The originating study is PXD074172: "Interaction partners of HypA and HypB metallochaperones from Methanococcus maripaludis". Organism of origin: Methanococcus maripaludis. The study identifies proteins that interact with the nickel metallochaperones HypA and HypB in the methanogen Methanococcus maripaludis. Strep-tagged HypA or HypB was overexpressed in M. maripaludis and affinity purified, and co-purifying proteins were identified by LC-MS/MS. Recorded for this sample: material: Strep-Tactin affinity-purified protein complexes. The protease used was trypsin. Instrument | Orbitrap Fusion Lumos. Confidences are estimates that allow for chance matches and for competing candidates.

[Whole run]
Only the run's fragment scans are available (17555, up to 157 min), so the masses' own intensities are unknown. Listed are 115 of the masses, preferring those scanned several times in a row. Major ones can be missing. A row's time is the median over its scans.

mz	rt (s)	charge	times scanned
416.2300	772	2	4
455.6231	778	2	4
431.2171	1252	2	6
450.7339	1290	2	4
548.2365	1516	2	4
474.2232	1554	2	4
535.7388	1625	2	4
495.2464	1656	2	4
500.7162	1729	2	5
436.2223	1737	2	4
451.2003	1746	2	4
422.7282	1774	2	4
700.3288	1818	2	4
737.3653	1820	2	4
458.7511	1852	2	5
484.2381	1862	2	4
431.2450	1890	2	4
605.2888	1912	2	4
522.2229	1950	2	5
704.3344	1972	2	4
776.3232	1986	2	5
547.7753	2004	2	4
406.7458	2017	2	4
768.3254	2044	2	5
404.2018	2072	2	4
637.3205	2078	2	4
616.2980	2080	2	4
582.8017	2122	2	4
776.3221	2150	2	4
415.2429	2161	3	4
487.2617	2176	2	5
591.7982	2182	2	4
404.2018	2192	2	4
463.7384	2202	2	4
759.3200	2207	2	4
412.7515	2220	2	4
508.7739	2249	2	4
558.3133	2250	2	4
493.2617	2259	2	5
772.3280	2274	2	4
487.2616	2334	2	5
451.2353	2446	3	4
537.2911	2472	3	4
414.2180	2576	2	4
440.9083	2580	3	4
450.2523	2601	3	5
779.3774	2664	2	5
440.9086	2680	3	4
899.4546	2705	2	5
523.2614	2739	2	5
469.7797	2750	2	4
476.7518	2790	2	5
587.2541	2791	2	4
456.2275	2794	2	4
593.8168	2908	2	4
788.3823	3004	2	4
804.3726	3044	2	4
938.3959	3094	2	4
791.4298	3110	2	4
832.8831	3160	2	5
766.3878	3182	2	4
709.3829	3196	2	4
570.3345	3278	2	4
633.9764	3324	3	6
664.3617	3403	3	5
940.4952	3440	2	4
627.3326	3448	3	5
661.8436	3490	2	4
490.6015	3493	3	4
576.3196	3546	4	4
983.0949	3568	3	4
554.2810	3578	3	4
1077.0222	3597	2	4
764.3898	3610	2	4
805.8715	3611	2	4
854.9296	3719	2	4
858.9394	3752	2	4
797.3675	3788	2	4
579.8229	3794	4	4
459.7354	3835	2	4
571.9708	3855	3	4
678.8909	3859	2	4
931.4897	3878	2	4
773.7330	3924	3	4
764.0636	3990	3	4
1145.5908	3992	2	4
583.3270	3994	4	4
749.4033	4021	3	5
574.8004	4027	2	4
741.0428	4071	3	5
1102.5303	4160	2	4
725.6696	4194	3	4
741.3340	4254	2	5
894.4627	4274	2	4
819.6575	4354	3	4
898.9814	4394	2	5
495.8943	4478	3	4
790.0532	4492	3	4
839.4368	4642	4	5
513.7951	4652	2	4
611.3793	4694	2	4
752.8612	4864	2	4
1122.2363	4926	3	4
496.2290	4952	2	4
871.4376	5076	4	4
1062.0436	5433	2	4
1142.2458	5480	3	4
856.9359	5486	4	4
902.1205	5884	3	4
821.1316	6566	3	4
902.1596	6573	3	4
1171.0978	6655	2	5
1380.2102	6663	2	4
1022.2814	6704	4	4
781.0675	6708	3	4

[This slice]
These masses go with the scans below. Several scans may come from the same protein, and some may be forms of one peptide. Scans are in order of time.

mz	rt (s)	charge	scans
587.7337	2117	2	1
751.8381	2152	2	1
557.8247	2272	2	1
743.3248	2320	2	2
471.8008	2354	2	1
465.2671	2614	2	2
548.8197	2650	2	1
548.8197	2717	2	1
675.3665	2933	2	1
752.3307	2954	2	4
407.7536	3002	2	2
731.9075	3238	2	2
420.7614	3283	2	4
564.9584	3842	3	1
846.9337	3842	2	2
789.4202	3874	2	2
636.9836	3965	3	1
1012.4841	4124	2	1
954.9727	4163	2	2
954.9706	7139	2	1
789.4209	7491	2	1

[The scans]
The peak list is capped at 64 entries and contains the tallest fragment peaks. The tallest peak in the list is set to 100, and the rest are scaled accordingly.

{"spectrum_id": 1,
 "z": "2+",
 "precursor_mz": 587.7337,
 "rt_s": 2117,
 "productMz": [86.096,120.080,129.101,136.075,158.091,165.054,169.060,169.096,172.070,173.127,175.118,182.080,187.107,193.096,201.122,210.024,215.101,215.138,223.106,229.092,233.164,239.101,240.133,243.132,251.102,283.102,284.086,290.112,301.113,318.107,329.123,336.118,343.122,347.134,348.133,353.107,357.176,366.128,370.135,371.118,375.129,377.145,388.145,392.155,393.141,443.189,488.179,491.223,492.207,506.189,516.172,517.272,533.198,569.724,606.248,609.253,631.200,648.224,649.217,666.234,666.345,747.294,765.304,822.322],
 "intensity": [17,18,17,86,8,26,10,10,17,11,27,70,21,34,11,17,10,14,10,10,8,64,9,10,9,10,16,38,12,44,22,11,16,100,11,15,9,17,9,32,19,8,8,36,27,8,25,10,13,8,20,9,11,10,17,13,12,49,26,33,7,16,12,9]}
Fragment matches: 182.080: y(1) +Y, 239.101: y(2) +G, 301.113: b(3) +QGD, 388.145: b(4) +S, 666.234: b(6) +YD, 765.304: b(7) +V, 822.322: b(8) +G, 336.118: y(3)-NH3, 392.155: y(4)-H2O, 393.141: y(4)-NH3, 492.207: y(5)-NH3, 606.248: y(6)-H2O, 169.060: b(2)-NH3, 283.102: b(3)-H2O, 284.086: b(3)-NH3, 370.135: b(4)-H2O, 371.118: b(4)-NH3, 533.198: b(5)-H2O, 648.224: b(6)-H2O, 747.294: b(7)-H2O, 158.091: a(2), 172.070: internal GN, 187.107: internal DV-CO, 215.101: internal DV, 223.106: internal SY-CO, 229.092: internal GNG, 251.102: internal SY, 366.128: internal DSY, 136.075: immonium Y
Putative IDs:
1. QGDSYDVGNGY, very high
Source protein: S-layer protein (slp, Q6M088)

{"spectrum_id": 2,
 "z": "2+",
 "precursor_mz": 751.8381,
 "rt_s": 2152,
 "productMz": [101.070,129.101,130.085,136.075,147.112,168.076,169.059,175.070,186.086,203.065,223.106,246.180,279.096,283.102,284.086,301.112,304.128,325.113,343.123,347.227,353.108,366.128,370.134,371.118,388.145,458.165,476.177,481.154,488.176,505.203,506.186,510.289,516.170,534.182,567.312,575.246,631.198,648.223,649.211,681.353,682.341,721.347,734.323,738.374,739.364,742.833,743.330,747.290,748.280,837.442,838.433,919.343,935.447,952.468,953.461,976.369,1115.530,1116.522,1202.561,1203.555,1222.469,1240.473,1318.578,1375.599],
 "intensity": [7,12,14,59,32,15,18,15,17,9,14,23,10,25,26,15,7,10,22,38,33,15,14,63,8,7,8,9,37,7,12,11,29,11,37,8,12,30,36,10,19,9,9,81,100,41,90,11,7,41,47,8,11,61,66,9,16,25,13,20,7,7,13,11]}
Compared with scan 1, the neutral mass is about 328.21 Da heavier. Shared peaks include that scan's b(3) and b(4). Moved by the same mass: scan 1's y(1) to 510.289 (y(4) here), y(2) to 567.312 (y(5) here).
Fragment matches: 147.112: y(1) +K, 246.180: y(2) +V, 347.227: y(3) +T, 510.289: y(4) +Y, 567.312: y(5) +G, 681.353: y(6) +N, 738.374: y(7) +G, 837.442: y(8) +V, 952.468: y(9) +D, 1115.530: y(10) +Y, 1202.561: y(11) +S, 186.086: b(2) +QG, 301.112: b(3) +D, 388.145: b(4) +S, 129.101: y(1)-H2O, 130.085: y(1)-NH3, 721.347: y(7)-NH3, 935.447: y(9)-NH3, 168.076: b(2)-H2O, 169.059: b(2)-NH3, 283.102: b(3)-H2O, 284.086: b(3)-NH3, 370.134: b(4)-H2O, 371.118: b(4)-NH3, 534.182: b(5)-NH3, 648.223: b(6)-H2O, 649.211: b(6)-NH3, 747.290: b(7)-H2O, 748.280: b(7)-NH3, 919.343: b(9)-NH3, 1240.473: b(12)-NH3, 101.070: a(1), 742.833: prec-H2O^2, 743.330: prec-NH3^2, 175.070: internal DS-CO, 203.065: internal DS, 279.096: internal YD, 366.128: internal DSY, 481.154: internal DSYD, 136.075: immonium Y
Putative IDs:
1. QGDSYDVGNGYTVK, very high
Source protein: S-layer protein (slp, Q6M088)

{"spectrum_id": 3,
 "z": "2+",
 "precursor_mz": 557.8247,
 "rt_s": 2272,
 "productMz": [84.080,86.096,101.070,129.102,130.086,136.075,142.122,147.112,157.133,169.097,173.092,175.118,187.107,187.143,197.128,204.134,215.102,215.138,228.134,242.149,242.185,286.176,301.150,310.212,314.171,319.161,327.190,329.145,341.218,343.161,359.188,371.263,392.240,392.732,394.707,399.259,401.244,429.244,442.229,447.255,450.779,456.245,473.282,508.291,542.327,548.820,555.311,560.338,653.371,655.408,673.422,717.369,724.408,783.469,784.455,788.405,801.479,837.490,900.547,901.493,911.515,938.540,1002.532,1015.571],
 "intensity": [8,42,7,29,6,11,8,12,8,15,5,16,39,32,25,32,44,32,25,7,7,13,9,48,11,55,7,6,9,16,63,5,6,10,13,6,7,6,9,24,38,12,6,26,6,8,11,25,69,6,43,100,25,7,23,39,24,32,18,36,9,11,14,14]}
Fragment matches: 147.112: y(1) +K, 204.134: y(2) +G, 319.161: y(3) +D, 447.255: y(4) +K, 560.338: y(5) +L, 673.422: y(6) +L, 801.479: y(7) +Q, 401.244: y(7)^2, 900.547: y(8) +V, 450.779: y(8)^2, 1015.571: y(9) +D, 508.291: y(9)^2, 215.102: b(2) +VD, 314.171: b(3) +V, 442.229: b(4) +Q, 555.311: b(5) +L, 911.515: b(8) +LKD, 129.102: y(1)-H2O, 130.086: y(1)-NH3, 301.150: y(3)-H2O, 429.244: y(4)-H2O, 542.327: y(5)-H2O, 655.408: y(6)-H2O, 783.469: y(7)-H2O, 784.455: y(7)-NH3, 392.240: y(7)-H2O^2, 392.732: y(7)-NH3^2, 187.107: a(2), 286.176: a(3), 548.820: prec-H2O^2, 228.134: internal VQ, 242.149: internal QL, 242.185: internal LK, 341.218: internal VQL, 343.161: internal DVQ, 456.245: internal DVQL, 84.080: immonium K-NH3, 86.096: immonium L/I, 101.070: immonium Q
Putative IDs:
1. VDVQLLKDGK, very high
Source protein: S-layer protein (slp, Q6M088)
Another precursor seems to contribute: ITLAPM[+15.9949]QAVR, 2+, precursor 558.31. Ions: 175.118: y(1), 215.138: b(2), 399.259: b(4), 473.282: y(4), 717.369: y(6), 788.405: y(7), 901.493: y(8), 1002.532: y(9)

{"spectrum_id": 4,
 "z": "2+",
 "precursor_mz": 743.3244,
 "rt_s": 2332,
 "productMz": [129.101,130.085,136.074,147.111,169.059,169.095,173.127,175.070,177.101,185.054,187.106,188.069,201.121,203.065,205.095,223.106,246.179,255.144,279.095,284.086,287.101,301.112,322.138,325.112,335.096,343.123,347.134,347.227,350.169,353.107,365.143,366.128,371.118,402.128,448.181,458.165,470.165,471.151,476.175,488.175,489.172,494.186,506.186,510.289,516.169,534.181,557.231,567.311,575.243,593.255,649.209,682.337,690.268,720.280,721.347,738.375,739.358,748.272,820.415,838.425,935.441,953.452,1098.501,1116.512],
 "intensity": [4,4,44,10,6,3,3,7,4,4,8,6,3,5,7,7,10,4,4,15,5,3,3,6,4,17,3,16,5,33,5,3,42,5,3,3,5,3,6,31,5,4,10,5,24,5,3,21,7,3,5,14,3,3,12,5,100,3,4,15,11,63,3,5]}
Against scan 2, the neutral mass is about 17.03 Da lighter. Shared peaks include scan 2's y(1), y(2), y(3), y(4), y(5) and y(7). Shifted by that mass: that scan's b(2) to 169.059, b(3) to 284.086, b(4) to 371.118.
Fragment matches: 147.111: y(1) +K, 246.179: y(2) +V, 347.227: y(3) +T, 510.289: y(4) +Y, 567.311: y(5) +G, 738.375: y(7) +GN, 169.059: b(2) +[-17.0265]-QG, 284.086: b(3) +D, 371.118: b(4) +S, 534.181: b(5) +Y, 649.209: b(6) +D, 748.272: b(7) +V, 129.101: y(1)-H2O, 130.085: y(1)-NH3, 721.347: y(7)-NH3, 820.415: y(8)-NH3, 935.441: y(9)-NH3, 1098.501: y(10)-NH3, 353.107: b(4)-H2O, 516.169: b(5)-H2O, 343.123: a(4), 506.186: a(5), 720.280: a(7), 173.127: internal TV-CO, 175.070: internal DS-CO, 185.054: internal DS-H2O, 201.121: internal TV, 203.065: internal DS, 279.095: internal YD, 322.138: internal GYT, 366.128: internal DSY, 136.074: immonium Y
Putative IDs:
1. [-17.0265]-QGDSYDVGNGYTVK, very high
Source protein: S-layer protein (slp, Q6M088)

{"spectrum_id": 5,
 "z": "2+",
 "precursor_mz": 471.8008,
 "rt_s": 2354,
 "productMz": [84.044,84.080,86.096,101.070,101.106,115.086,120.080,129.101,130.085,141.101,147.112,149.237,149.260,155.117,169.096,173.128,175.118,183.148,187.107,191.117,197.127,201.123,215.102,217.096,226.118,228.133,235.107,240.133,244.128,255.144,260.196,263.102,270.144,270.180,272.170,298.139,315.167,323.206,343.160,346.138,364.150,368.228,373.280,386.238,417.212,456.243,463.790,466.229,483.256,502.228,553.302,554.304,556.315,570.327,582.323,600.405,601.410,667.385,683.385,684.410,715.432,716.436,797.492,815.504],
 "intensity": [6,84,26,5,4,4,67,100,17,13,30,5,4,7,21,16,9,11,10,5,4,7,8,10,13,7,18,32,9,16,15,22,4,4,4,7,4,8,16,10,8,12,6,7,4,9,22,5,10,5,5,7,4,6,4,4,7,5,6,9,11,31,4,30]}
Fragment matches: 147.112: y(1) +K, 260.196: y(2) +L, 373.280: y(3) +L, 600.405: y(5) +VQ, 715.432: y(6) +D, 570.327: b(5), 129.101: y(1)-H2O, 130.085: y(1)-NH3, 553.302: b(5)-NH3, 101.106: a(1), 84.044: immonium Q-NH3, 84.080: immonium K-NH3, 86.096: immonium L/I, 101.070: immonium Q
Putative IDs:
1. KVDVQLLK, moderate
Source protein: S-layer protein (slp, Q6M088), if the peptide is right

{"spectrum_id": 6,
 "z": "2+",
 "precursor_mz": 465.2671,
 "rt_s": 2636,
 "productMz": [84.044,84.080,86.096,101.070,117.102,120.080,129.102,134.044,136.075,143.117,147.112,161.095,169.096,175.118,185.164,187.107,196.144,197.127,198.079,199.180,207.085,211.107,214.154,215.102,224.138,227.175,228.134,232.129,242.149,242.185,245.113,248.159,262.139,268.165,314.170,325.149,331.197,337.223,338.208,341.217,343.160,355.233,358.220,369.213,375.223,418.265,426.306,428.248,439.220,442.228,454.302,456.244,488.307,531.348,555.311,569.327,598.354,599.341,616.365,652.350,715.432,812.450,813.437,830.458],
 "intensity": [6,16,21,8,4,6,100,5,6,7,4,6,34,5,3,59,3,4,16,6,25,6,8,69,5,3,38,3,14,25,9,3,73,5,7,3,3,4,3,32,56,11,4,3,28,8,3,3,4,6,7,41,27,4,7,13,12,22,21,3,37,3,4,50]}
Compared with scan 3, the neutral mass is about 185.12 Da lighter. The peaks in common include that scan's b(2), b(3), b(4) and b(5). Moved by the same mass: scan 3's y(3) to 134.044 (y(1) here), y(4) to 262.139 (y(2) here), y(5) to 375.223 (y(3) here), y(6) to 488.307 (y(4) here), y(7) to 616.365 (y(5) here).
Fragment matches: 134.044: y(1) +D, 262.139: y(2) +K, 375.223: y(3) +L, 488.307: y(4) +L, 616.365: y(5) +Q, 715.432: y(6) +V, 358.220: y(6)^2, 830.458: y(7) +D, 215.102: b(2) +VD, 314.170: b(3) +V, 442.228: b(4) +Q, 555.311: b(5) +L, 245.113: y(2)-NH3, 598.354: y(5)-H2O, 599.341: y(5)-NH3, 812.450: y(7)-H2O, 813.437: y(7)-NH3, 187.107: a(2), 199.180: internal LL-CO, 214.154: internal QL-CO, 227.175: internal LL, 228.134: internal VQ, 242.149: internal QL, 242.185: internal LK, 341.217: internal VQL, 343.160: internal DVQ, 355.233: internal QLL, 454.302: internal VQLL, 456.244: internal DVQL, 84.044: immonium Q-NH3, 84.080: immonium K-NH3, 86.096: immonium L/I, 101.070: immonium Q
Putative IDs:
1. VDVQLLKD, very high
Source protein: S-layer protein (slp, Q6M088)

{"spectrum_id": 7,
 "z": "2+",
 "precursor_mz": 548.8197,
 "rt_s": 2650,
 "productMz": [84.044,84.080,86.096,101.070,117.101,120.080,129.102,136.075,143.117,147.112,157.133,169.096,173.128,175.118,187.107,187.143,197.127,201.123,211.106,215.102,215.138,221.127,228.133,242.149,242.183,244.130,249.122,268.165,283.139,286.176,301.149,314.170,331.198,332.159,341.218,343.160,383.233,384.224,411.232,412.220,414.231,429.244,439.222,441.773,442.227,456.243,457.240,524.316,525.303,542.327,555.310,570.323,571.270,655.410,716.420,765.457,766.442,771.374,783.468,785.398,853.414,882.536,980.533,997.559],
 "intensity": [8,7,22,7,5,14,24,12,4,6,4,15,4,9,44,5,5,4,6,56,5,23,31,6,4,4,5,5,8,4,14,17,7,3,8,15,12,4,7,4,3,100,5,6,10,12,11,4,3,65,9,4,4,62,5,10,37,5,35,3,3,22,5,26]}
Compared with scan 3, the neutral mass is about 18.01 Da lighter. Shared peaks include that scan's b(2), b(3), b(4), b(5) and y(1). Moved by the same mass: scan 3's y(3) to 301.149, y(4) to 429.244, y(5) to 542.327, y(6) to 655.410, y(7) to 783.468.
Fragment matches: 147.112: y(1) +K, 301.149: y(3) +D[-18.0106]G, 429.244: y(4) +K, 542.327: y(5) +L, 655.410: y(6) +L, 783.468: y(7) +Q, 882.536: y(8) +V, 441.773: y(8)^2, 997.559: y(9) +D, 215.102: b(2) +VD, 314.170: b(3) +V, 442.227: b(4) +Q, 555.310: b(5) +L, 129.102: y(1)-H2O, 283.139: y(3)-H2O, 411.232: y(4)-H2O, 412.220: y(4)-NH3, 524.316: y(5)-H2O, 525.303: y(5)-NH3, 765.457: y(7)-H2O, 766.442: y(7)-NH3, 383.233: y(7)-H2O^2, 980.533: y(9)-NH3, 187.107: a(2), 286.176: a(3), 414.231: a(4), 228.133: internal VQ, 242.149: internal QL, 242.183: internal LK, 341.218: internal VQL, 343.160: internal DVQ, 456.243: internal DVQL, 84.044: immonium Q-NH3, 84.080: immonium K-NH3, 86.096: immonium L/I, 101.070: immonium Q
Putative IDs:
1. VDVQLLKD[-18.0106]GK, high
Source protein: S-layer protein (slp, Q6M088)

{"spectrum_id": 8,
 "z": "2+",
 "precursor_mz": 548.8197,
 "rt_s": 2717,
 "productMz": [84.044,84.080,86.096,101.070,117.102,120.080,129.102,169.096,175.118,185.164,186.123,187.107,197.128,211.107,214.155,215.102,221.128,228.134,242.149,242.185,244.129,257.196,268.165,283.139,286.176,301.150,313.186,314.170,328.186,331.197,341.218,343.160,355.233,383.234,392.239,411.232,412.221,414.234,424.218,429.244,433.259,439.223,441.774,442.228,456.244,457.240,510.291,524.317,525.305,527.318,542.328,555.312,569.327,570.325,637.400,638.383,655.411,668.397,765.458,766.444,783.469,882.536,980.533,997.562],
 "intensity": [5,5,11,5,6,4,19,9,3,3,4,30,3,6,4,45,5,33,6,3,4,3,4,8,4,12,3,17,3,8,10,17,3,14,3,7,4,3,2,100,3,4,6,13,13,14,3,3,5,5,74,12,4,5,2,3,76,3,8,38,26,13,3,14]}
Fragment matches: none made
Putative IDs: unassigned

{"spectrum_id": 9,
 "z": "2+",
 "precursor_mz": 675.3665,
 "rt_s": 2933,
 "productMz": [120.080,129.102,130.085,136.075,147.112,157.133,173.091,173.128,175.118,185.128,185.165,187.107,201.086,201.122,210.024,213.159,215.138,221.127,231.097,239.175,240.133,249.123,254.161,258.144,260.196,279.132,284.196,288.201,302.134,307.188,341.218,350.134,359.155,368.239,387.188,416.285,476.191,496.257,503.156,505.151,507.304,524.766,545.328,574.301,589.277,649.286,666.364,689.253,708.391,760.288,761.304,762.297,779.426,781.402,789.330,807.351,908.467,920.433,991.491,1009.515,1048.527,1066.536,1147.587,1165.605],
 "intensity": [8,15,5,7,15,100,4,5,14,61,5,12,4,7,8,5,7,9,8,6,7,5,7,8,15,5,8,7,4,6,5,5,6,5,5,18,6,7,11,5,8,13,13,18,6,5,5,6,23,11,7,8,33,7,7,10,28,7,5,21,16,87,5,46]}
Fragment matches: 147.112: y(1) +K, 260.196: y(2) +I, 416.285: y(4) +GV, 545.328: y(5) +E, 708.391: y(6) +Y, 779.426: y(7) +A, 908.467: y(8) +E, 1009.515: y(9) +T, 1066.536: y(10) +G, 1165.605: y(11) +V, 185.128: b(2) +AI, 284.196: b(3) +V, 341.218: b(4) +G, 129.102: y(1)-H2O, 130.085: y(1)-NH3, 496.257: y(9)-H2O^2, 1048.527: y(10)-H2O, 524.766: y(10)-H2O^2, 1147.587: y(11)-H2O, 574.301: y(11)-H2O^2, 157.133: a(2), 666.364: prec-H2O^2, 173.091: internal EA-CO, 185.165: internal IV-CO, 201.086: internal EA, 213.159: internal IV, 231.097: internal TE, 240.133: internal VGT-H2O, 258.144: internal VGT, 302.134: internal TEA, 350.134: internal YEG, 359.155: internal GTEA, 387.188: internal VGTE, 136.075: immonium Y
Putative IDs:
1. AIVGTEAYEGVIK, very high
Source protein: S-layer protein (slp, Q6M088)

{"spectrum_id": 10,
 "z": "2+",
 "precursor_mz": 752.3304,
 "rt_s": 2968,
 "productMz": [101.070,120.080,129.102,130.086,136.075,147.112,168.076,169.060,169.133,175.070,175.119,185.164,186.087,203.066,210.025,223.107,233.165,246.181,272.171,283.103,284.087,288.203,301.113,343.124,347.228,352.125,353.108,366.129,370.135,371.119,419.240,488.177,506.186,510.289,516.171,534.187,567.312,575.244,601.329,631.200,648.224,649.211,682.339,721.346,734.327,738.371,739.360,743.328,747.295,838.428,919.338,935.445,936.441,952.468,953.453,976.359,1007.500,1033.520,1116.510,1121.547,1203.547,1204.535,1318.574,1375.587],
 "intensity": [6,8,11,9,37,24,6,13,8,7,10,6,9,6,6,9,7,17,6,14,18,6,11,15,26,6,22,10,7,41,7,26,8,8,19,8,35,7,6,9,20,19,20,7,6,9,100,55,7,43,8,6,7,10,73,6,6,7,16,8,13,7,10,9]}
Against scan 2, this peptide measures about 0.98 Da heavier. The peaks in common include scan 2's b(2), b(3), y(1), y(2), y(3), y(4) and y(5). Shifted by that mass: scan 2's y(6) to 682.339, y(7) to 739.360, y(8) to 838.428, y(9) to 953.453, y(10) to 1116.510.
Fragment matches: 147.112: y(1) +K, 246.181: y(2) +V, 347.228: y(3) +T, 510.289: y(4) +Y, 567.312: y(5) +G, 682.339: y(6) +N[+0.9840], 739.360: y(7) +G, 838.428: y(8) +V, 953.453: y(9) +D, 1116.510: y(10) +Y, 1203.547: y(11) +S, 1318.574: y(12) +D, 1375.587: y(13) +G, 186.087: b(2) +QG, 301.113: b(3) +D, 129.102: y(1)-H2O, 130.086: y(1)-NH3, 721.346: y(7)-H2O, 935.445: y(9)-H2O, 168.076: b(2)-H2O, 169.060: b(2)-NH3, 283.103: b(3)-H2O, 284.087: b(3)-NH3, 370.135: b(4)-H2O, 371.119: b(4)-NH3, 534.187: b(5)-NH3, 648.224: b(6)-H2O, 649.211: b(6)-NH3, 747.295: b(7)-H2O, 919.338: b(9)-H2O, 976.359: b(10)-H2O, 101.070: a(1), 743.328: prec-H2O^2, 175.070: internal DS-CO, 203.066: internal DS, 366.129: internal DSY, 136.075: immonium Y, 936.441: y(9)-H2O iso1
Putative IDs:
1. QGDSYDVGN[+0.9840]GYTVK, very high
Source protein: S-layer protein (slp, Q6M088)

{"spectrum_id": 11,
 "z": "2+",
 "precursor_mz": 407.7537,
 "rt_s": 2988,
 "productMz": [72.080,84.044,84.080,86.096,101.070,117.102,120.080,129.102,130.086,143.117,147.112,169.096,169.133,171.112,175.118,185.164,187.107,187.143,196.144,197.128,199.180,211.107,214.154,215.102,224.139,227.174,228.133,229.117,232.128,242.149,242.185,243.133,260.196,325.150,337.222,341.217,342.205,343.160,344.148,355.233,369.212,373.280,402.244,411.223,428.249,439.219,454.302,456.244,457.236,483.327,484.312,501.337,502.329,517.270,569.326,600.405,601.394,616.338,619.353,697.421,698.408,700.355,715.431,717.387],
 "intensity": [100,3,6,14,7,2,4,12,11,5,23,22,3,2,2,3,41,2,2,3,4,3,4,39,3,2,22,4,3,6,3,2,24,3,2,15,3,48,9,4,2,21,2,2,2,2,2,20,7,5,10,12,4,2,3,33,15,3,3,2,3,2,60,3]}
Relative to scan 6, this peptide measures about 115.03 Da lighter. Shared peaks include that scan's b(2). Moved by the same mass: scan 6's y(2) to 147.112 (y(1) here), y(3) to 260.196 (y(2) here), y(4) to 373.280 (y(3) here), y(5) to 501.337 (y(4) here), y(6) to 600.405 (y(5) here).
Fragment matches: 147.112: y(1) +K, 260.196: y(2) +L, 373.280: y(3) +L, 501.337: y(4) +Q, 600.405: y(5) +V, 715.431: y(6) +D, 215.102: b(2) +VD, 129.102: y(1)-H2O, 130.086: y(1)-NH3, 242.185: y(2)-H2O, 483.327: y(4)-H2O, 484.312: y(4)-NH3, 697.421: y(6)-H2O, 698.408: y(6)-NH3, 187.107: a(2), 199.180: internal LL-CO, 214.154: internal QL-CO, 227.174: internal LL, 228.133: internal VQ, 242.149: internal QL, 341.217: internal VQL, 343.160: internal DVQ, 355.233: internal QLL, 454.302: internal VQLL, 456.244: internal DVQL, 72.080: immonium V, 84.044: immonium Q-NH3, 84.080: immonium K-NH3, 86.096: immonium L/I, 101.070: immonium Q
Putative IDs:
1. VDVQLLK, very high
Source protein: S-layer protein (slp, Q6M088)

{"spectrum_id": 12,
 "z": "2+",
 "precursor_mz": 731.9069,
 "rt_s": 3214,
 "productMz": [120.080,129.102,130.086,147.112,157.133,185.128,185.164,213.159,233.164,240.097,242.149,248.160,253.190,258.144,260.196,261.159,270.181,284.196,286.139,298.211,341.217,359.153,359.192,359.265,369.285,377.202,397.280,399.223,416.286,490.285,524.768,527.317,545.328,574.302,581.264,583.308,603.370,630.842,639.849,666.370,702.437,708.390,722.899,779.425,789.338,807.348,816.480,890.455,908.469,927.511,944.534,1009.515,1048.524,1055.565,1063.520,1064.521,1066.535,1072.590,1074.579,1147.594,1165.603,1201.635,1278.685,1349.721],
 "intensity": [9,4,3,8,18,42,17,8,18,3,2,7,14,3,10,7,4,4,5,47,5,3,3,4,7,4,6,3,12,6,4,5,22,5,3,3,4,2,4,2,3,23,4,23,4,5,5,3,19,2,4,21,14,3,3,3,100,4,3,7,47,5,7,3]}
Against scan 9, this peptide measures about 113.08 Da heavier. Recurring here: scan 9's y(4), y(5), y(6), y(7), y(8), y(9), y(10) and y(11). Moved by the same mass: that scan's b(2) to 298.211 (b(3) here), b(3) to 397.280 (b(4) here).
Fragment matches: 147.112: y(1) +K, 260.196: y(2) +I, 359.265: y(3) +V, 416.286: y(4) +G, 545.328: y(5) +E, 708.390: y(6) +Y, 779.425: y(7) +A, 908.469: y(8) +E, 1009.515: y(9) +T, 1066.535: y(10) +G, 1165.603: y(11) +V, 583.308: y(11)^2, 1278.685: y(12) +I, 639.849: y(12)^2, 1349.721: y(13) +A, 185.128: b(2) +LA, 298.211: b(3) +I, 397.280: b(4) +V, 129.102: y(1)-H2O, 130.086: y(1)-NH3, 527.317: y(5)-H2O, 890.455: y(8)-H2O, 1048.524: y(10)-H2O, 524.768: y(10)-H2O^2, 1147.594: y(11)-H2O, 574.302: y(11)-H2O^2, 630.842: y(12)-H2O^2, 157.133: a(2), 369.285: a(4), 722.899: prec-H2O^2, 185.164: internal IV-CO, 213.159: internal IV, 258.144: internal VGT, 270.181: internal IVG, 284.196: internal AIV, 286.139: internal EGV, 341.217: internal AIVG, 359.153: internal GTEA, 399.223: internal EGVI
Putative IDs:
1. LAIVGTEAYEGVIK, very high
Source protein: S-layer protein (slp, Q6M088)

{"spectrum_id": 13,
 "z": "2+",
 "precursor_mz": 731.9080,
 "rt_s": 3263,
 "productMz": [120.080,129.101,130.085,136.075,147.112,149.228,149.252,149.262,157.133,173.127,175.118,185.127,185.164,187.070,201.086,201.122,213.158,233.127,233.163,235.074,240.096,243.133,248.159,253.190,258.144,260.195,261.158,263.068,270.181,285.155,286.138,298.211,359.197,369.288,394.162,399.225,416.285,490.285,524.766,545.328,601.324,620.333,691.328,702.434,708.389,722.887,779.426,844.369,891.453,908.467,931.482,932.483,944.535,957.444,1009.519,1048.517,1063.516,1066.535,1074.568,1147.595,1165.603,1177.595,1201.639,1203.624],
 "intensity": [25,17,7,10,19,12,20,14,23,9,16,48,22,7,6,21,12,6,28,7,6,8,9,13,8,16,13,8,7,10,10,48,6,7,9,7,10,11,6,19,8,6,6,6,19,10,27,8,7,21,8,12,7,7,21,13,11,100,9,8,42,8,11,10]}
Same precursor as scan 12. Shared peaks include scan 12's y(4), y(5), y(6), y(7), y(8), y(9), y(10) and y(11).
Fragment matches: 147.112: y(1) +K, 260.195: y(2) +I, 416.285: y(4) +GV, 545.328: y(5) +E, 708.389: y(6) +Y, 779.426: y(7) +A, 908.467: y(8) +E, 1009.519: y(9) +T, 1066.535: y(10) +G, 1165.603: y(11) +V, 185.127: b(2) +LA, 298.211: b(3) +I, 1203.624: b(12), 129.101: y(1)-H2O, 130.085: y(1)-NH3, 1048.517: y(10)-H2O, 524.766: y(10)-H2O^2, 1147.595: y(11)-H2O, 157.133: a(2), 185.164: internal IV-CO, 187.070: internal EG, 201.086: internal EA, 213.158: internal IV, 258.144: internal VGT, 270.181: internal IVG, 286.138: internal EGV, 399.225: internal EGVI, 136.075: immonium Y
Putative IDs:
1. LAIVGTEAYEGVIK, very high
Source protein: S-layer protein (slp, Q6M088)

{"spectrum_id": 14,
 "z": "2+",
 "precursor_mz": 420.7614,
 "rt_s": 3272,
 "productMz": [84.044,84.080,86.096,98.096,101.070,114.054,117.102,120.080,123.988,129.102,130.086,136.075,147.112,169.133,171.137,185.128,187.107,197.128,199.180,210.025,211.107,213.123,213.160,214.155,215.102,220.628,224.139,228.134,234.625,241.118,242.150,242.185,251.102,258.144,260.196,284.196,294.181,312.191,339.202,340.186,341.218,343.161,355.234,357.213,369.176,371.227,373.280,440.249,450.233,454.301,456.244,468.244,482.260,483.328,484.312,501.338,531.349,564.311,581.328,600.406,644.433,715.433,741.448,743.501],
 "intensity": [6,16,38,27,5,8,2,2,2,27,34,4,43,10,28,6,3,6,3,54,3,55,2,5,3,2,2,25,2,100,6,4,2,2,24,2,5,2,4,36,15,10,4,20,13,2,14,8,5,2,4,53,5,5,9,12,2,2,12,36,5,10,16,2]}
Compared with scan 11, this peptide measures about 26.02 Da heavier. Shared peaks include that scan's y(1), y(2), y(3), y(4), y(5) and y(6). Moved by the same mass: scan 11's b(2) to 241.118.
Fragment matches: 147.112: y(1) +K, 260.196: y(2) +L, 373.280: y(3) +L, 501.338: y(4) +Q, 600.406: y(5) +V, 715.433: y(6) +D, 241.118: b(2) +[+26.0157]-VD, 340.186: b(3) +V, 468.244: b(4) +Q, 581.328: b(5) +L, 129.102: y(1)-H2O, 130.086: y(1)-NH3, 242.185: y(2)-H2O, 483.328: y(4)-H2O, 484.312: y(4)-NH3, 450.233: b(4)-H2O, 98.096: a(1), 213.123: a(2), 312.191: a(3), 440.249: a(4), 187.107: internal DV-CO, 214.155: internal QL-CO, 215.102: internal DV, 228.134: internal VQ, 242.150: internal QL, 341.218: internal VQL, 343.161: internal DVQ, 355.234: internal QLL, 454.301: internal VQLL, 456.244: internal DVQL, 84.044: immonium Q-NH3, 84.080: immonium K-NH3, 86.096: immonium L/I, 101.070: immonium Q
Putative IDs:
1. [+26.0157]-VDVQLLK, high
Source protein: S-layer protein (slp, Q6M088)

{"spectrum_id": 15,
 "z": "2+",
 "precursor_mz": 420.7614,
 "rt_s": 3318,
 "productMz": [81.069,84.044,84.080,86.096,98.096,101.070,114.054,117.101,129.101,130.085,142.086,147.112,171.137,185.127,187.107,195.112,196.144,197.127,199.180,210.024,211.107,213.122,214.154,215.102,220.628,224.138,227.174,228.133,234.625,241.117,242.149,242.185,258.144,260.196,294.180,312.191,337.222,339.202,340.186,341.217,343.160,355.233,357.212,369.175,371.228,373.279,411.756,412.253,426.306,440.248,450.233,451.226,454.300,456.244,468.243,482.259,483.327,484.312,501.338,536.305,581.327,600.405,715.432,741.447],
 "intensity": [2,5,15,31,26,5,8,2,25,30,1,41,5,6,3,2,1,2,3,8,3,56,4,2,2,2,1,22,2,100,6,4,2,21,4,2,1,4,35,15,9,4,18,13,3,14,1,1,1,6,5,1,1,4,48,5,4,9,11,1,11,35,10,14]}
Same precursor as scan 14. Shared peaks include scan 14's b(4), b(5), y(1), y(2), y(3), y(4), y(5) and y(6).
Fragment matches: 147.112: y(1) +K, 260.196: y(2) +L, 373.279: y(3) +L, 501.338: y(4) +Q, 600.405: y(5) +V, 715.432: y(6) +D, 241.117: b(2) +[+26.0157]-VD, 340.186: b(3) +V, 468.243: b(4) +Q, 581.327: b(5) +L, 129.101: y(1)-H2O, 130.085: y(1)-NH3, 242.185: y(2)-H2O, 483.327: y(4)-H2O, 484.312: y(4)-NH3, 450.233: b(4)-H2O, 98.096: a(1), 213.122: a(2), 312.191: a(3), 440.248: a(4), 411.756: prec-H2O^2, 412.253: prec-NH3^2, 187.107: internal DV-CO, 199.180: internal LL-CO, 214.154: internal QL-CO, 215.102: internal DV, 227.174: internal LL, 228.133: internal VQ, 242.149: internal QL, 341.217: internal VQL, 343.160: internal DVQ, 355.233: internal QLL, 454.300: internal VQLL, 456.244: internal DVQL, 84.044: immonium Q-NH3, 84.080: immonium K-NH3, 86.096: immonium L/I, 101.070: immonium Q
Putative IDs:
1. [+26.0157]-VDVQLLK, high
Source protein: S-layer protein (slp, Q6M088)

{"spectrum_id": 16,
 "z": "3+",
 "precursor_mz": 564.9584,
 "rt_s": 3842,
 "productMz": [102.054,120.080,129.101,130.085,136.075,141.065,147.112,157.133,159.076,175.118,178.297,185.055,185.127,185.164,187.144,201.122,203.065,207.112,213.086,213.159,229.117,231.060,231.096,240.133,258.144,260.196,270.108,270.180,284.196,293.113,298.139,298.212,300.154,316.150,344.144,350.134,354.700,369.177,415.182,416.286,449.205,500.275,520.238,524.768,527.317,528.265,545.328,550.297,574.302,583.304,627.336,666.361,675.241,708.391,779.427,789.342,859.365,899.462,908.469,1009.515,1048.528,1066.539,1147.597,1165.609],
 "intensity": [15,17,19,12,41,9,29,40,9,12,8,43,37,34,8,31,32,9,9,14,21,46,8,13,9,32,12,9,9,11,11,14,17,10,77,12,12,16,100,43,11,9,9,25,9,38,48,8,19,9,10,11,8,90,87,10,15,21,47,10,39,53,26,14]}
Against scan 13, the neutral mass is about 230.05 Da heavier. Shared peaks include scan 13's y(4), y(5), y(6), y(7), y(8), y(9), y(10) and y(11). Shifted by that mass: scan 13's b(2) to 415.182 (b(4) here), b(3) to 528.265 (b(5) here).
Fragment matches: 147.112: y(1) +K, 260.196: y(2) +I, 416.286: y(4) +GV, 545.328: y(5) +E, 708.391: y(6) +Y, 354.700: y(6)^2, 779.427: y(7) +A, 908.469: y(8) +E, 1009.515: y(9) +T, 1066.539: y(10) +G, 1165.609: y(11) +V, 583.304: y(11)^2, 231.060: b(2) +DD, 344.144: b(3) +L, 415.182: b(4) +A, 528.265: b(5) +I, 627.336: b(6) +V, 129.101: y(1)-H2O, 130.085: y(1)-NH3, 527.317: y(5)-H2O, 1048.528: y(10)-H2O, 524.768: y(10)-H2O^2, 1147.597: y(11)-H2O, 574.302: y(11)-H2O^2, 666.361: y(13)-H2O^2, 203.065: a(2), 316.150: a(3), 141.065: internal GT-H2O, 157.133: internal LA-CO, 159.076: internal GT, 185.127: internal LA, 185.164: internal IV-CO, 201.122: internal DL-CO, 213.086: internal TE-H2O, 213.159: internal IV, 229.117: internal DL, 231.096: internal TE, 240.133: internal VGT-H2O, 258.144: internal VGT, 270.180: internal IVG, 284.196: internal AIV, 293.113: internal YE, 298.212: internal LAI, 300.154: internal DLA, 350.134: internal YEG, 449.205: internal YEGV, 102.054: immonium E, 136.075: immonium Y
Putative IDs:
1. DDLAIVGTEAYEGVIK, very high
Source protein: S-layer protein (slp, Q6M088)

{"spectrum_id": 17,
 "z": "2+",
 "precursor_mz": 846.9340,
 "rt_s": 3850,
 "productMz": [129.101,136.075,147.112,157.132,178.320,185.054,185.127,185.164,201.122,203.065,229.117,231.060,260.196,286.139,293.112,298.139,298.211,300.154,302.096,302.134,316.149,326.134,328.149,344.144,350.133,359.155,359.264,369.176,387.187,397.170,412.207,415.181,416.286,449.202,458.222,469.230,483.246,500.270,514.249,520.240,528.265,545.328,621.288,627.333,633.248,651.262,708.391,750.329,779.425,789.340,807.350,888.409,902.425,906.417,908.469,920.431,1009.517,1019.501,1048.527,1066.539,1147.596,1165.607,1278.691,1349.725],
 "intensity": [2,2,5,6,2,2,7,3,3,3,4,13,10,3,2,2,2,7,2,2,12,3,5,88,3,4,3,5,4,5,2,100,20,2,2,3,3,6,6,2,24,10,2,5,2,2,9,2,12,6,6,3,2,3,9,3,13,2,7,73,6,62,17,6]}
The same neutral mass as scan 16, in a different charge state and at about the same time. The peaks in common include that scan's y(4), y(5), y(6), y(7), y(8), y(9), y(10) and y(11).
Fragment matches: 147.112: y(1) +K, 260.196: y(2) +I, 359.264: y(3) +V, 416.286: y(4) +G, 545.328: y(5) +E, 708.391: y(6) +Y, 779.425: y(7) +A, 908.469: y(8) +E, 1009.517: y(9) +T, 1066.539: y(10) +G, 1165.607: y(11) +V, 1278.691: y(12) +I, 1349.725: y(13) +A, 231.060: b(2) +DD, 344.144: b(3) +L, 415.181: b(4) +A, 528.265: b(5) +I, 627.333: b(6) +V, 129.101: y(1)-H2O, 1048.527: y(10)-H2O, 1147.596: y(11)-H2O, 326.134: b(3)-H2O, 397.170: b(4)-H2O, 203.065: a(2), 316.149: a(3), 387.187: a(4), 500.270: a(5), 157.132: internal LA-CO, 185.127: internal LA, 201.122: internal DL-CO, 229.117: internal DL, 286.139: internal EGV, 293.112: internal YE, 298.211: internal LAI, 300.154: internal DLA, 302.134: internal TEA, 350.133: internal YEG, 359.155: internal GTEA, 449.202: internal YEGV, 136.075: immonium Y
Putative IDs:
1. DDLAIVGTEAYEGVIK, very high
Source protein: S-layer protein (slp, Q6M088)

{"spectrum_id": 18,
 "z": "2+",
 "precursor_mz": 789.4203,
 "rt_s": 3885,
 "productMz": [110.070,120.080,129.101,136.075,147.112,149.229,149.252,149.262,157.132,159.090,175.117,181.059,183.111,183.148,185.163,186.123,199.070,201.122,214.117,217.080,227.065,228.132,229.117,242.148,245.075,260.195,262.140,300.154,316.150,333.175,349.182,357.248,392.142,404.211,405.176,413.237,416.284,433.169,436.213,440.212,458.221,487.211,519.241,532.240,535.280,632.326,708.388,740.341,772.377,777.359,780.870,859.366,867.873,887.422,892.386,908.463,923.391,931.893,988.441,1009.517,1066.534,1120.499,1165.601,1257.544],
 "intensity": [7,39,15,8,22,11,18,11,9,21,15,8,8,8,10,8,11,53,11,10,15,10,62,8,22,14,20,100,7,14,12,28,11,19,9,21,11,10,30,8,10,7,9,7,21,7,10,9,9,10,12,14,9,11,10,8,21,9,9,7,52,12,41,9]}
Against scan 13, this peptide measures about 115.02 Da heavier. The peaks in common include scan 13's y(1), y(2), y(4), y(6), y(8), y(9), y(10) and y(11). Moved by the same mass: that scan's b(2) to 300.154 (b(3) here), b(3) to 413.237 (b(4) here).
Fragment matches: 147.112: y(1) +K, 260.195: y(2) +I, 416.284: y(4) +GV, 708.388: y(6) +YE, 908.463: y(8) +EA, 1009.517: y(9) +T, 1066.534: y(10) +G, 1165.601: y(11) +V, 229.117: b(2) +DL, 300.154: b(3) +A, 413.237: b(4) +I, 129.101: y(1)-H2O, 201.122: a(2), 136.075: immonium Y
Putative IDs:
1. DLAIVGTEAYEGVIK, very high
Source protein: S-layer protein (slp, Q6M088)

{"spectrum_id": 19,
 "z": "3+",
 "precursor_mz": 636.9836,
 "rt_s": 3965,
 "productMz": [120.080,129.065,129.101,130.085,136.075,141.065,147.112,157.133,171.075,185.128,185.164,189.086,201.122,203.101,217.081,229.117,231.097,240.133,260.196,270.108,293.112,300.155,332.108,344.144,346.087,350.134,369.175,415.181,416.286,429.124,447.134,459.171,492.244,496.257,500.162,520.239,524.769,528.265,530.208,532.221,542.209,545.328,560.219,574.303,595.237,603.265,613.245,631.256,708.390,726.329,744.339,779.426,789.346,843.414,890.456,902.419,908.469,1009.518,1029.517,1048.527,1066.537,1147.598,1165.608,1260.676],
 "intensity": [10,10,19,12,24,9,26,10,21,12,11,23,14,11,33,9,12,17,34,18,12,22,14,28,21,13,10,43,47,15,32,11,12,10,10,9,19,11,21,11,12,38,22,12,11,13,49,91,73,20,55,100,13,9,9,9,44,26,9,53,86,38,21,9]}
Against scan 17, this peptide measures about 216.08 Da heavier. Recurring here: scan 17's y(4), y(5), y(6), y(7), y(8), y(9), y(10) and y(11). Moved by the same mass: that scan's b(2) to 447.134 (b(4) here), b(3) to 560.219 (b(5) here), b(4) to 631.256 (b(6) here), b(5) to 744.339 (b(7) here), b(6) to 843.414 (b(8) here).
Fragment matches: 147.112: y(1) +K, 260.196: y(2) +I, 416.286: y(4) +GV, 545.328: y(5) +E, 708.390: y(6) +Y, 779.426: y(7) +A, 908.469: y(8) +E, 1009.518: y(9) +T, 1066.537: y(10) +G, 1165.608: y(11) +V, 217.081: b(2) +TD, 332.108: b(3) +D, 447.134: b(4) +D, 560.219: b(5) +L, 631.256: b(6) +A, 744.339: b(7) +I, 843.414: b(8) +V, 129.101: y(1)-H2O, 130.085: y(1)-NH3, 890.456: y(8)-H2O, 496.257: y(9)-H2O^2, 1048.527: y(10)-H2O, 524.769: y(10)-H2O^2, 1147.598: y(11)-H2O, 574.303: y(11)-H2O^2, 1260.676: y(12)-H2O, 429.124: b(4)-H2O, 542.209: b(5)-H2O, 613.245: b(6)-H2O, 726.329: b(7)-H2O, 189.086: a(2), 532.221: a(5), 157.133: internal LA-CO, 185.128: internal LA, 201.122: internal DL-CO, 203.101: internal TE-CO, 229.117: internal DL, 231.097: internal TE, 293.112: internal YE, 300.155: internal DLA, 344.144: internal DDL, 346.087: internal DDD, 350.134: internal YEG, 415.181: internal DDLA, 459.171: internal DDDL, 136.075: immonium Y
Putative IDs:
1. TDDDLAIVGTEAYEGVIK, very high
Source protein: S-layer protein (slp, Q6M088)

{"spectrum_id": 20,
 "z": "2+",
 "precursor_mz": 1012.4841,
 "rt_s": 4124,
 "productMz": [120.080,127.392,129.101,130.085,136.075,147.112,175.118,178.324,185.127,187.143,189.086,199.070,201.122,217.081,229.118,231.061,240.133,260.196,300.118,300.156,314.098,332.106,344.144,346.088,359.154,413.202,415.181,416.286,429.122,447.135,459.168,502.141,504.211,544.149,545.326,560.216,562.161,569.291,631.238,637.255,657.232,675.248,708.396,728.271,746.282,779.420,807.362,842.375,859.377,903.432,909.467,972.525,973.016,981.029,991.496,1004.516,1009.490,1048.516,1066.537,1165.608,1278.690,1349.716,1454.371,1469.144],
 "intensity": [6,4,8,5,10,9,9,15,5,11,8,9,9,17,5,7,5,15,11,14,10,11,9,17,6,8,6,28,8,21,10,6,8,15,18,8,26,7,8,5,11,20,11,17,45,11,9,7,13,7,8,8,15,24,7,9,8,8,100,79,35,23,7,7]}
Compared with scan 19, the neutral mass is about 115.02 Da heavier. Shared peaks include scan 19's y(1), y(2), y(4), y(5), y(6), y(7), y(10) and y(11). Shifted by that mass: that scan's b(2) to 332.106 (b(3) here), b(3) to 447.135 (b(4) here), b(4) to 562.161 (b(5) here), b(5) to 675.248 (b(6) here), b(6) to 746.282 (b(7) here).
Fragment matches: 147.112: y(1) +K, 260.196: y(2) +I, 416.286: y(4) +GV, 545.326: y(5) +E, 708.396: y(6) +Y, 779.420: y(7) +A, 1066.537: y(10) +GTE, 1165.608: y(11) +V, 1278.690: y(12) +I, 1349.716: y(13) +A, 217.081: b(2) +DT, 332.106: b(3) +D, 447.135: b(4) +D, 562.161: b(5) +D, 675.248: b(6) +L, 746.282: b(7) +A, 129.101: y(1)-H2O, 130.085: y(1)-NH3, 991.496: y(9)-H2O, 1048.516: y(10)-H2O, 199.070: b(2)-H2O, 314.098: b(3)-H2O, 429.122: b(4)-H2O, 544.149: b(5)-H2O, 657.232: b(6)-H2O, 728.271: b(7)-H2O, 189.086: a(2), 185.127: internal LA, 201.122: internal DL-CO, 229.118: internal DL, 231.061: internal DD, 300.156: internal DLA, 344.144: internal DDL, 346.088: internal DDD, 359.154: internal GTEA, 415.181: internal DDLA, 459.168: internal DDDL, 136.075: immonium Y
Putative IDs:
1. DTDDDLAIVGTEAYEGVIK, very high
Source protein: S-layer protein (slp, Q6M088)

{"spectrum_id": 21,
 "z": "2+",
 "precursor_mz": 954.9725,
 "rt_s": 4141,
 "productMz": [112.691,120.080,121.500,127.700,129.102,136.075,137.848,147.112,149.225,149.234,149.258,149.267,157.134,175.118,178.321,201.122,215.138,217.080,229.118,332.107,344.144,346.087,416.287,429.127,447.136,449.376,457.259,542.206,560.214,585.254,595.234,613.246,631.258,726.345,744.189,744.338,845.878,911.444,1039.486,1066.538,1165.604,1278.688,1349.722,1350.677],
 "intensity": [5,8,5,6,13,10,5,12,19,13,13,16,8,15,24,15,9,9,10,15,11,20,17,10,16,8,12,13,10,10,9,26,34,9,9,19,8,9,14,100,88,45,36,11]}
Same neutral mass as scan 19, at another charge, but 3 min later. Recurring here: scan 19's b(4), b(5), b(6), b(7), y(1), y(4), y(10) and y(11).
Fragment matches: 147.112: y(1) +K, 416.287: y(4) +GVI, 1066.538: y(10), 1165.604: y(11) +V, 1278.688: y(12) +I, 1349.722: y(13) +A, 217.080: b(2) +TD, 332.107: b(3) +D, 447.136: b(4) +D, 560.214: b(5) +L, 631.258: b(6) +A, 744.338: b(7) +I, 129.102: y(1)-H2O, 429.127: b(4)-H2O, 542.206: b(5)-H2O, 613.246: b(6)-H2O, 201.122: internal DL-CO, 229.118: internal DL, 344.144: internal DDL, 346.087: internal DDD, 136.075: immonium Y
Putative IDs:
1. TDDDLAIVGTEAYEGVIK, very high
Source protein: S-layer protein (slp, Q6M088)

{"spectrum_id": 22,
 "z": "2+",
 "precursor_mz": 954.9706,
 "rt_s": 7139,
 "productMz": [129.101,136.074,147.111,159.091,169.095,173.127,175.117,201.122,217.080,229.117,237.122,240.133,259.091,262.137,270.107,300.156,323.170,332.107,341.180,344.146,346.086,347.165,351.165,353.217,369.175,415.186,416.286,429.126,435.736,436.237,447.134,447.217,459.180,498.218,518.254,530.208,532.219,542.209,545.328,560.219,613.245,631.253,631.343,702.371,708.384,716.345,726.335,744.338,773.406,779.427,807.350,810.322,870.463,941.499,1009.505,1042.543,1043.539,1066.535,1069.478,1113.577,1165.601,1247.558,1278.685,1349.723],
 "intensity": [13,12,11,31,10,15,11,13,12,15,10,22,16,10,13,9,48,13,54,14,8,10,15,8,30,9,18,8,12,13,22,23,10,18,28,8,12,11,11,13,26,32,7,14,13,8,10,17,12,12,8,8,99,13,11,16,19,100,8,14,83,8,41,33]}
Same neutral mass as scan 19, in a different charge state, but 53 min later. Shared peaks include that scan's y(1), y(4), y(5), y(6), y(7), y(9), y(10) and y(11).
Fragment matches: 147.111: y(1) +K, 416.286: y(4) +GVI, 545.328: y(5) +E, 708.384: y(6) +Y, 779.427: y(7) +A, 1009.505: y(9) +TE, 1066.535: y(10) +G, 1165.601: y(11) +V, 1278.685: y(12) +I, 1349.723: y(13) +A, 217.080: b(2) +TD, 332.107: b(3) +D, 447.134: b(4) +D, 560.219: b(5) +L, 631.253: b(6) +A, 744.338: b(7) +I, 129.101: y(1)-H2O, 631.343: y(12)-NH3^2, 429.126: b(4)-H2O, 542.209: b(5)-H2O, 613.245: b(6)-H2O, 726.335: b(7)-H2O, 532.219: a(5), 716.345: a(7), 201.122: internal DL-CO, 229.117: internal DL, 300.156: internal DLA, 344.146: internal DDL, 346.086: internal DDD, 136.074: immonium Y
Putative IDs:
1. TDDDLAIVGTEAYEGVIK, very high
Source protein: S-layer protein (slp, Q6M088)

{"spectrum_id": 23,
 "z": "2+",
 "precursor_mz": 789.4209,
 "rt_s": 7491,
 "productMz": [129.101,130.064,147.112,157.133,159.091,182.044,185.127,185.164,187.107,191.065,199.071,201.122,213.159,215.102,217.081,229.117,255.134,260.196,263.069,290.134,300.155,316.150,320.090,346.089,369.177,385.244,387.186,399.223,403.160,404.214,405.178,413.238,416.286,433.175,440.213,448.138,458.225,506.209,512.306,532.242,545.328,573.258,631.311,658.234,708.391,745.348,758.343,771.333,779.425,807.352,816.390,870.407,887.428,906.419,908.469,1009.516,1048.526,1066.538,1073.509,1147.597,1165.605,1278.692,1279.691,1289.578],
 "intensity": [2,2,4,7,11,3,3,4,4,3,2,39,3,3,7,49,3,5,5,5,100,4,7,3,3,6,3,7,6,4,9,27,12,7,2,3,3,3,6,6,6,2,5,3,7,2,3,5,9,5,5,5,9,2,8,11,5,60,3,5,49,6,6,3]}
The same precursor as scan 18, but 60 min later. Shared peaks include that scan's y(1), y(2), y(4), y(6), y(8), y(9), y(10) and y(11).
Fragment matches: 147.112: y(1) +K, 260.196: y(2) +I, 416.286: y(4) +GV, 545.328: y(5) +E, 708.391: y(6) +Y, 779.425: y(7) +A, 908.469: y(8) +E, 1009.516: y(9) +T, 1066.538: y(10) +G, 1165.605: y(11) +V, 1278.692: y(12) +I, 229.117: b(2) +DL, 300.155: b(3) +A, 413.238: b(4) +I, 512.306: b(5) +V, 129.101: y(1)-H2O, 1048.526: y(10)-H2O, 1147.597: y(11)-H2O, 201.122: a(2), 385.244: a(4), 157.133: internal LA-CO, 185.127: internal LA, 185.164: internal IV-CO, 213.159: internal IV, 387.186: internal VGTE, 399.223: internal EGVI, 1279.691: y(12) iso1
Putative IDs:
1. DLAIVGTEAYEGVIK, very high
Source protein: S-layer protein (slp, Q6M088)

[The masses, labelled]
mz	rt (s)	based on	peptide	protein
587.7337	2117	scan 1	QGDSYDVGNGY	slp
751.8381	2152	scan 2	QGDSYDVGNGYTVK	slp
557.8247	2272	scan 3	VDVQLLKDGK	slp
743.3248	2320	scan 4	[-17.0265]-QGDSYDVGNGYTVK	slp
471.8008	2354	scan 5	KVDVQLLK (uncertain)	slp, if the peptide is right
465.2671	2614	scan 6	VDVQLLKD	slp
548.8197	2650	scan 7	VDVQLLKD[-18.0106]GK	slp
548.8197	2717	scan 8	unknown	-
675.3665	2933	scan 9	AIVGTEAYEGVIK	slp
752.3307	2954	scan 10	QGDSYDVGN[+0.9840]GYTVK	slp
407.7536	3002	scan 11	VDVQLLK	slp
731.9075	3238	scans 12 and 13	LAIVGTEAYEGVIK	slp
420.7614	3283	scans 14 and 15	[+26.0157]-VDVQLLK	slp
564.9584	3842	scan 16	DDLAIVGTEAYEGVIK	slp
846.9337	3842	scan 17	DDLAIVGTEAYEGVIK	slp
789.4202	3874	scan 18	DLAIVGTEAYEGVIK	slp
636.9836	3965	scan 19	TDDDLAIVGTEAYEGVIK	slp
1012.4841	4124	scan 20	DTDDDLAIVGTEAYEGVIK	slp
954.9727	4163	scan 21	TDDDLAIVGTEAYEGVIK	slp
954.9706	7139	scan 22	TDDDLAIVGTEAYEGVIK	slp
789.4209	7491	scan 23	DLAIVGTEAYEGVIK	slp

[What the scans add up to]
- Scans 1, 2, 3, 4, 6, 7, 9, 10, 11, 12, 13, 14, 15, 16, 17, 18, 19, 20, 21, 22 and 23: 11 peptides of S-layer protein (slp, Q6M088). These scans cover residues 264-296 and 310-319 of its 575 residues. Scan 5 may belong here too.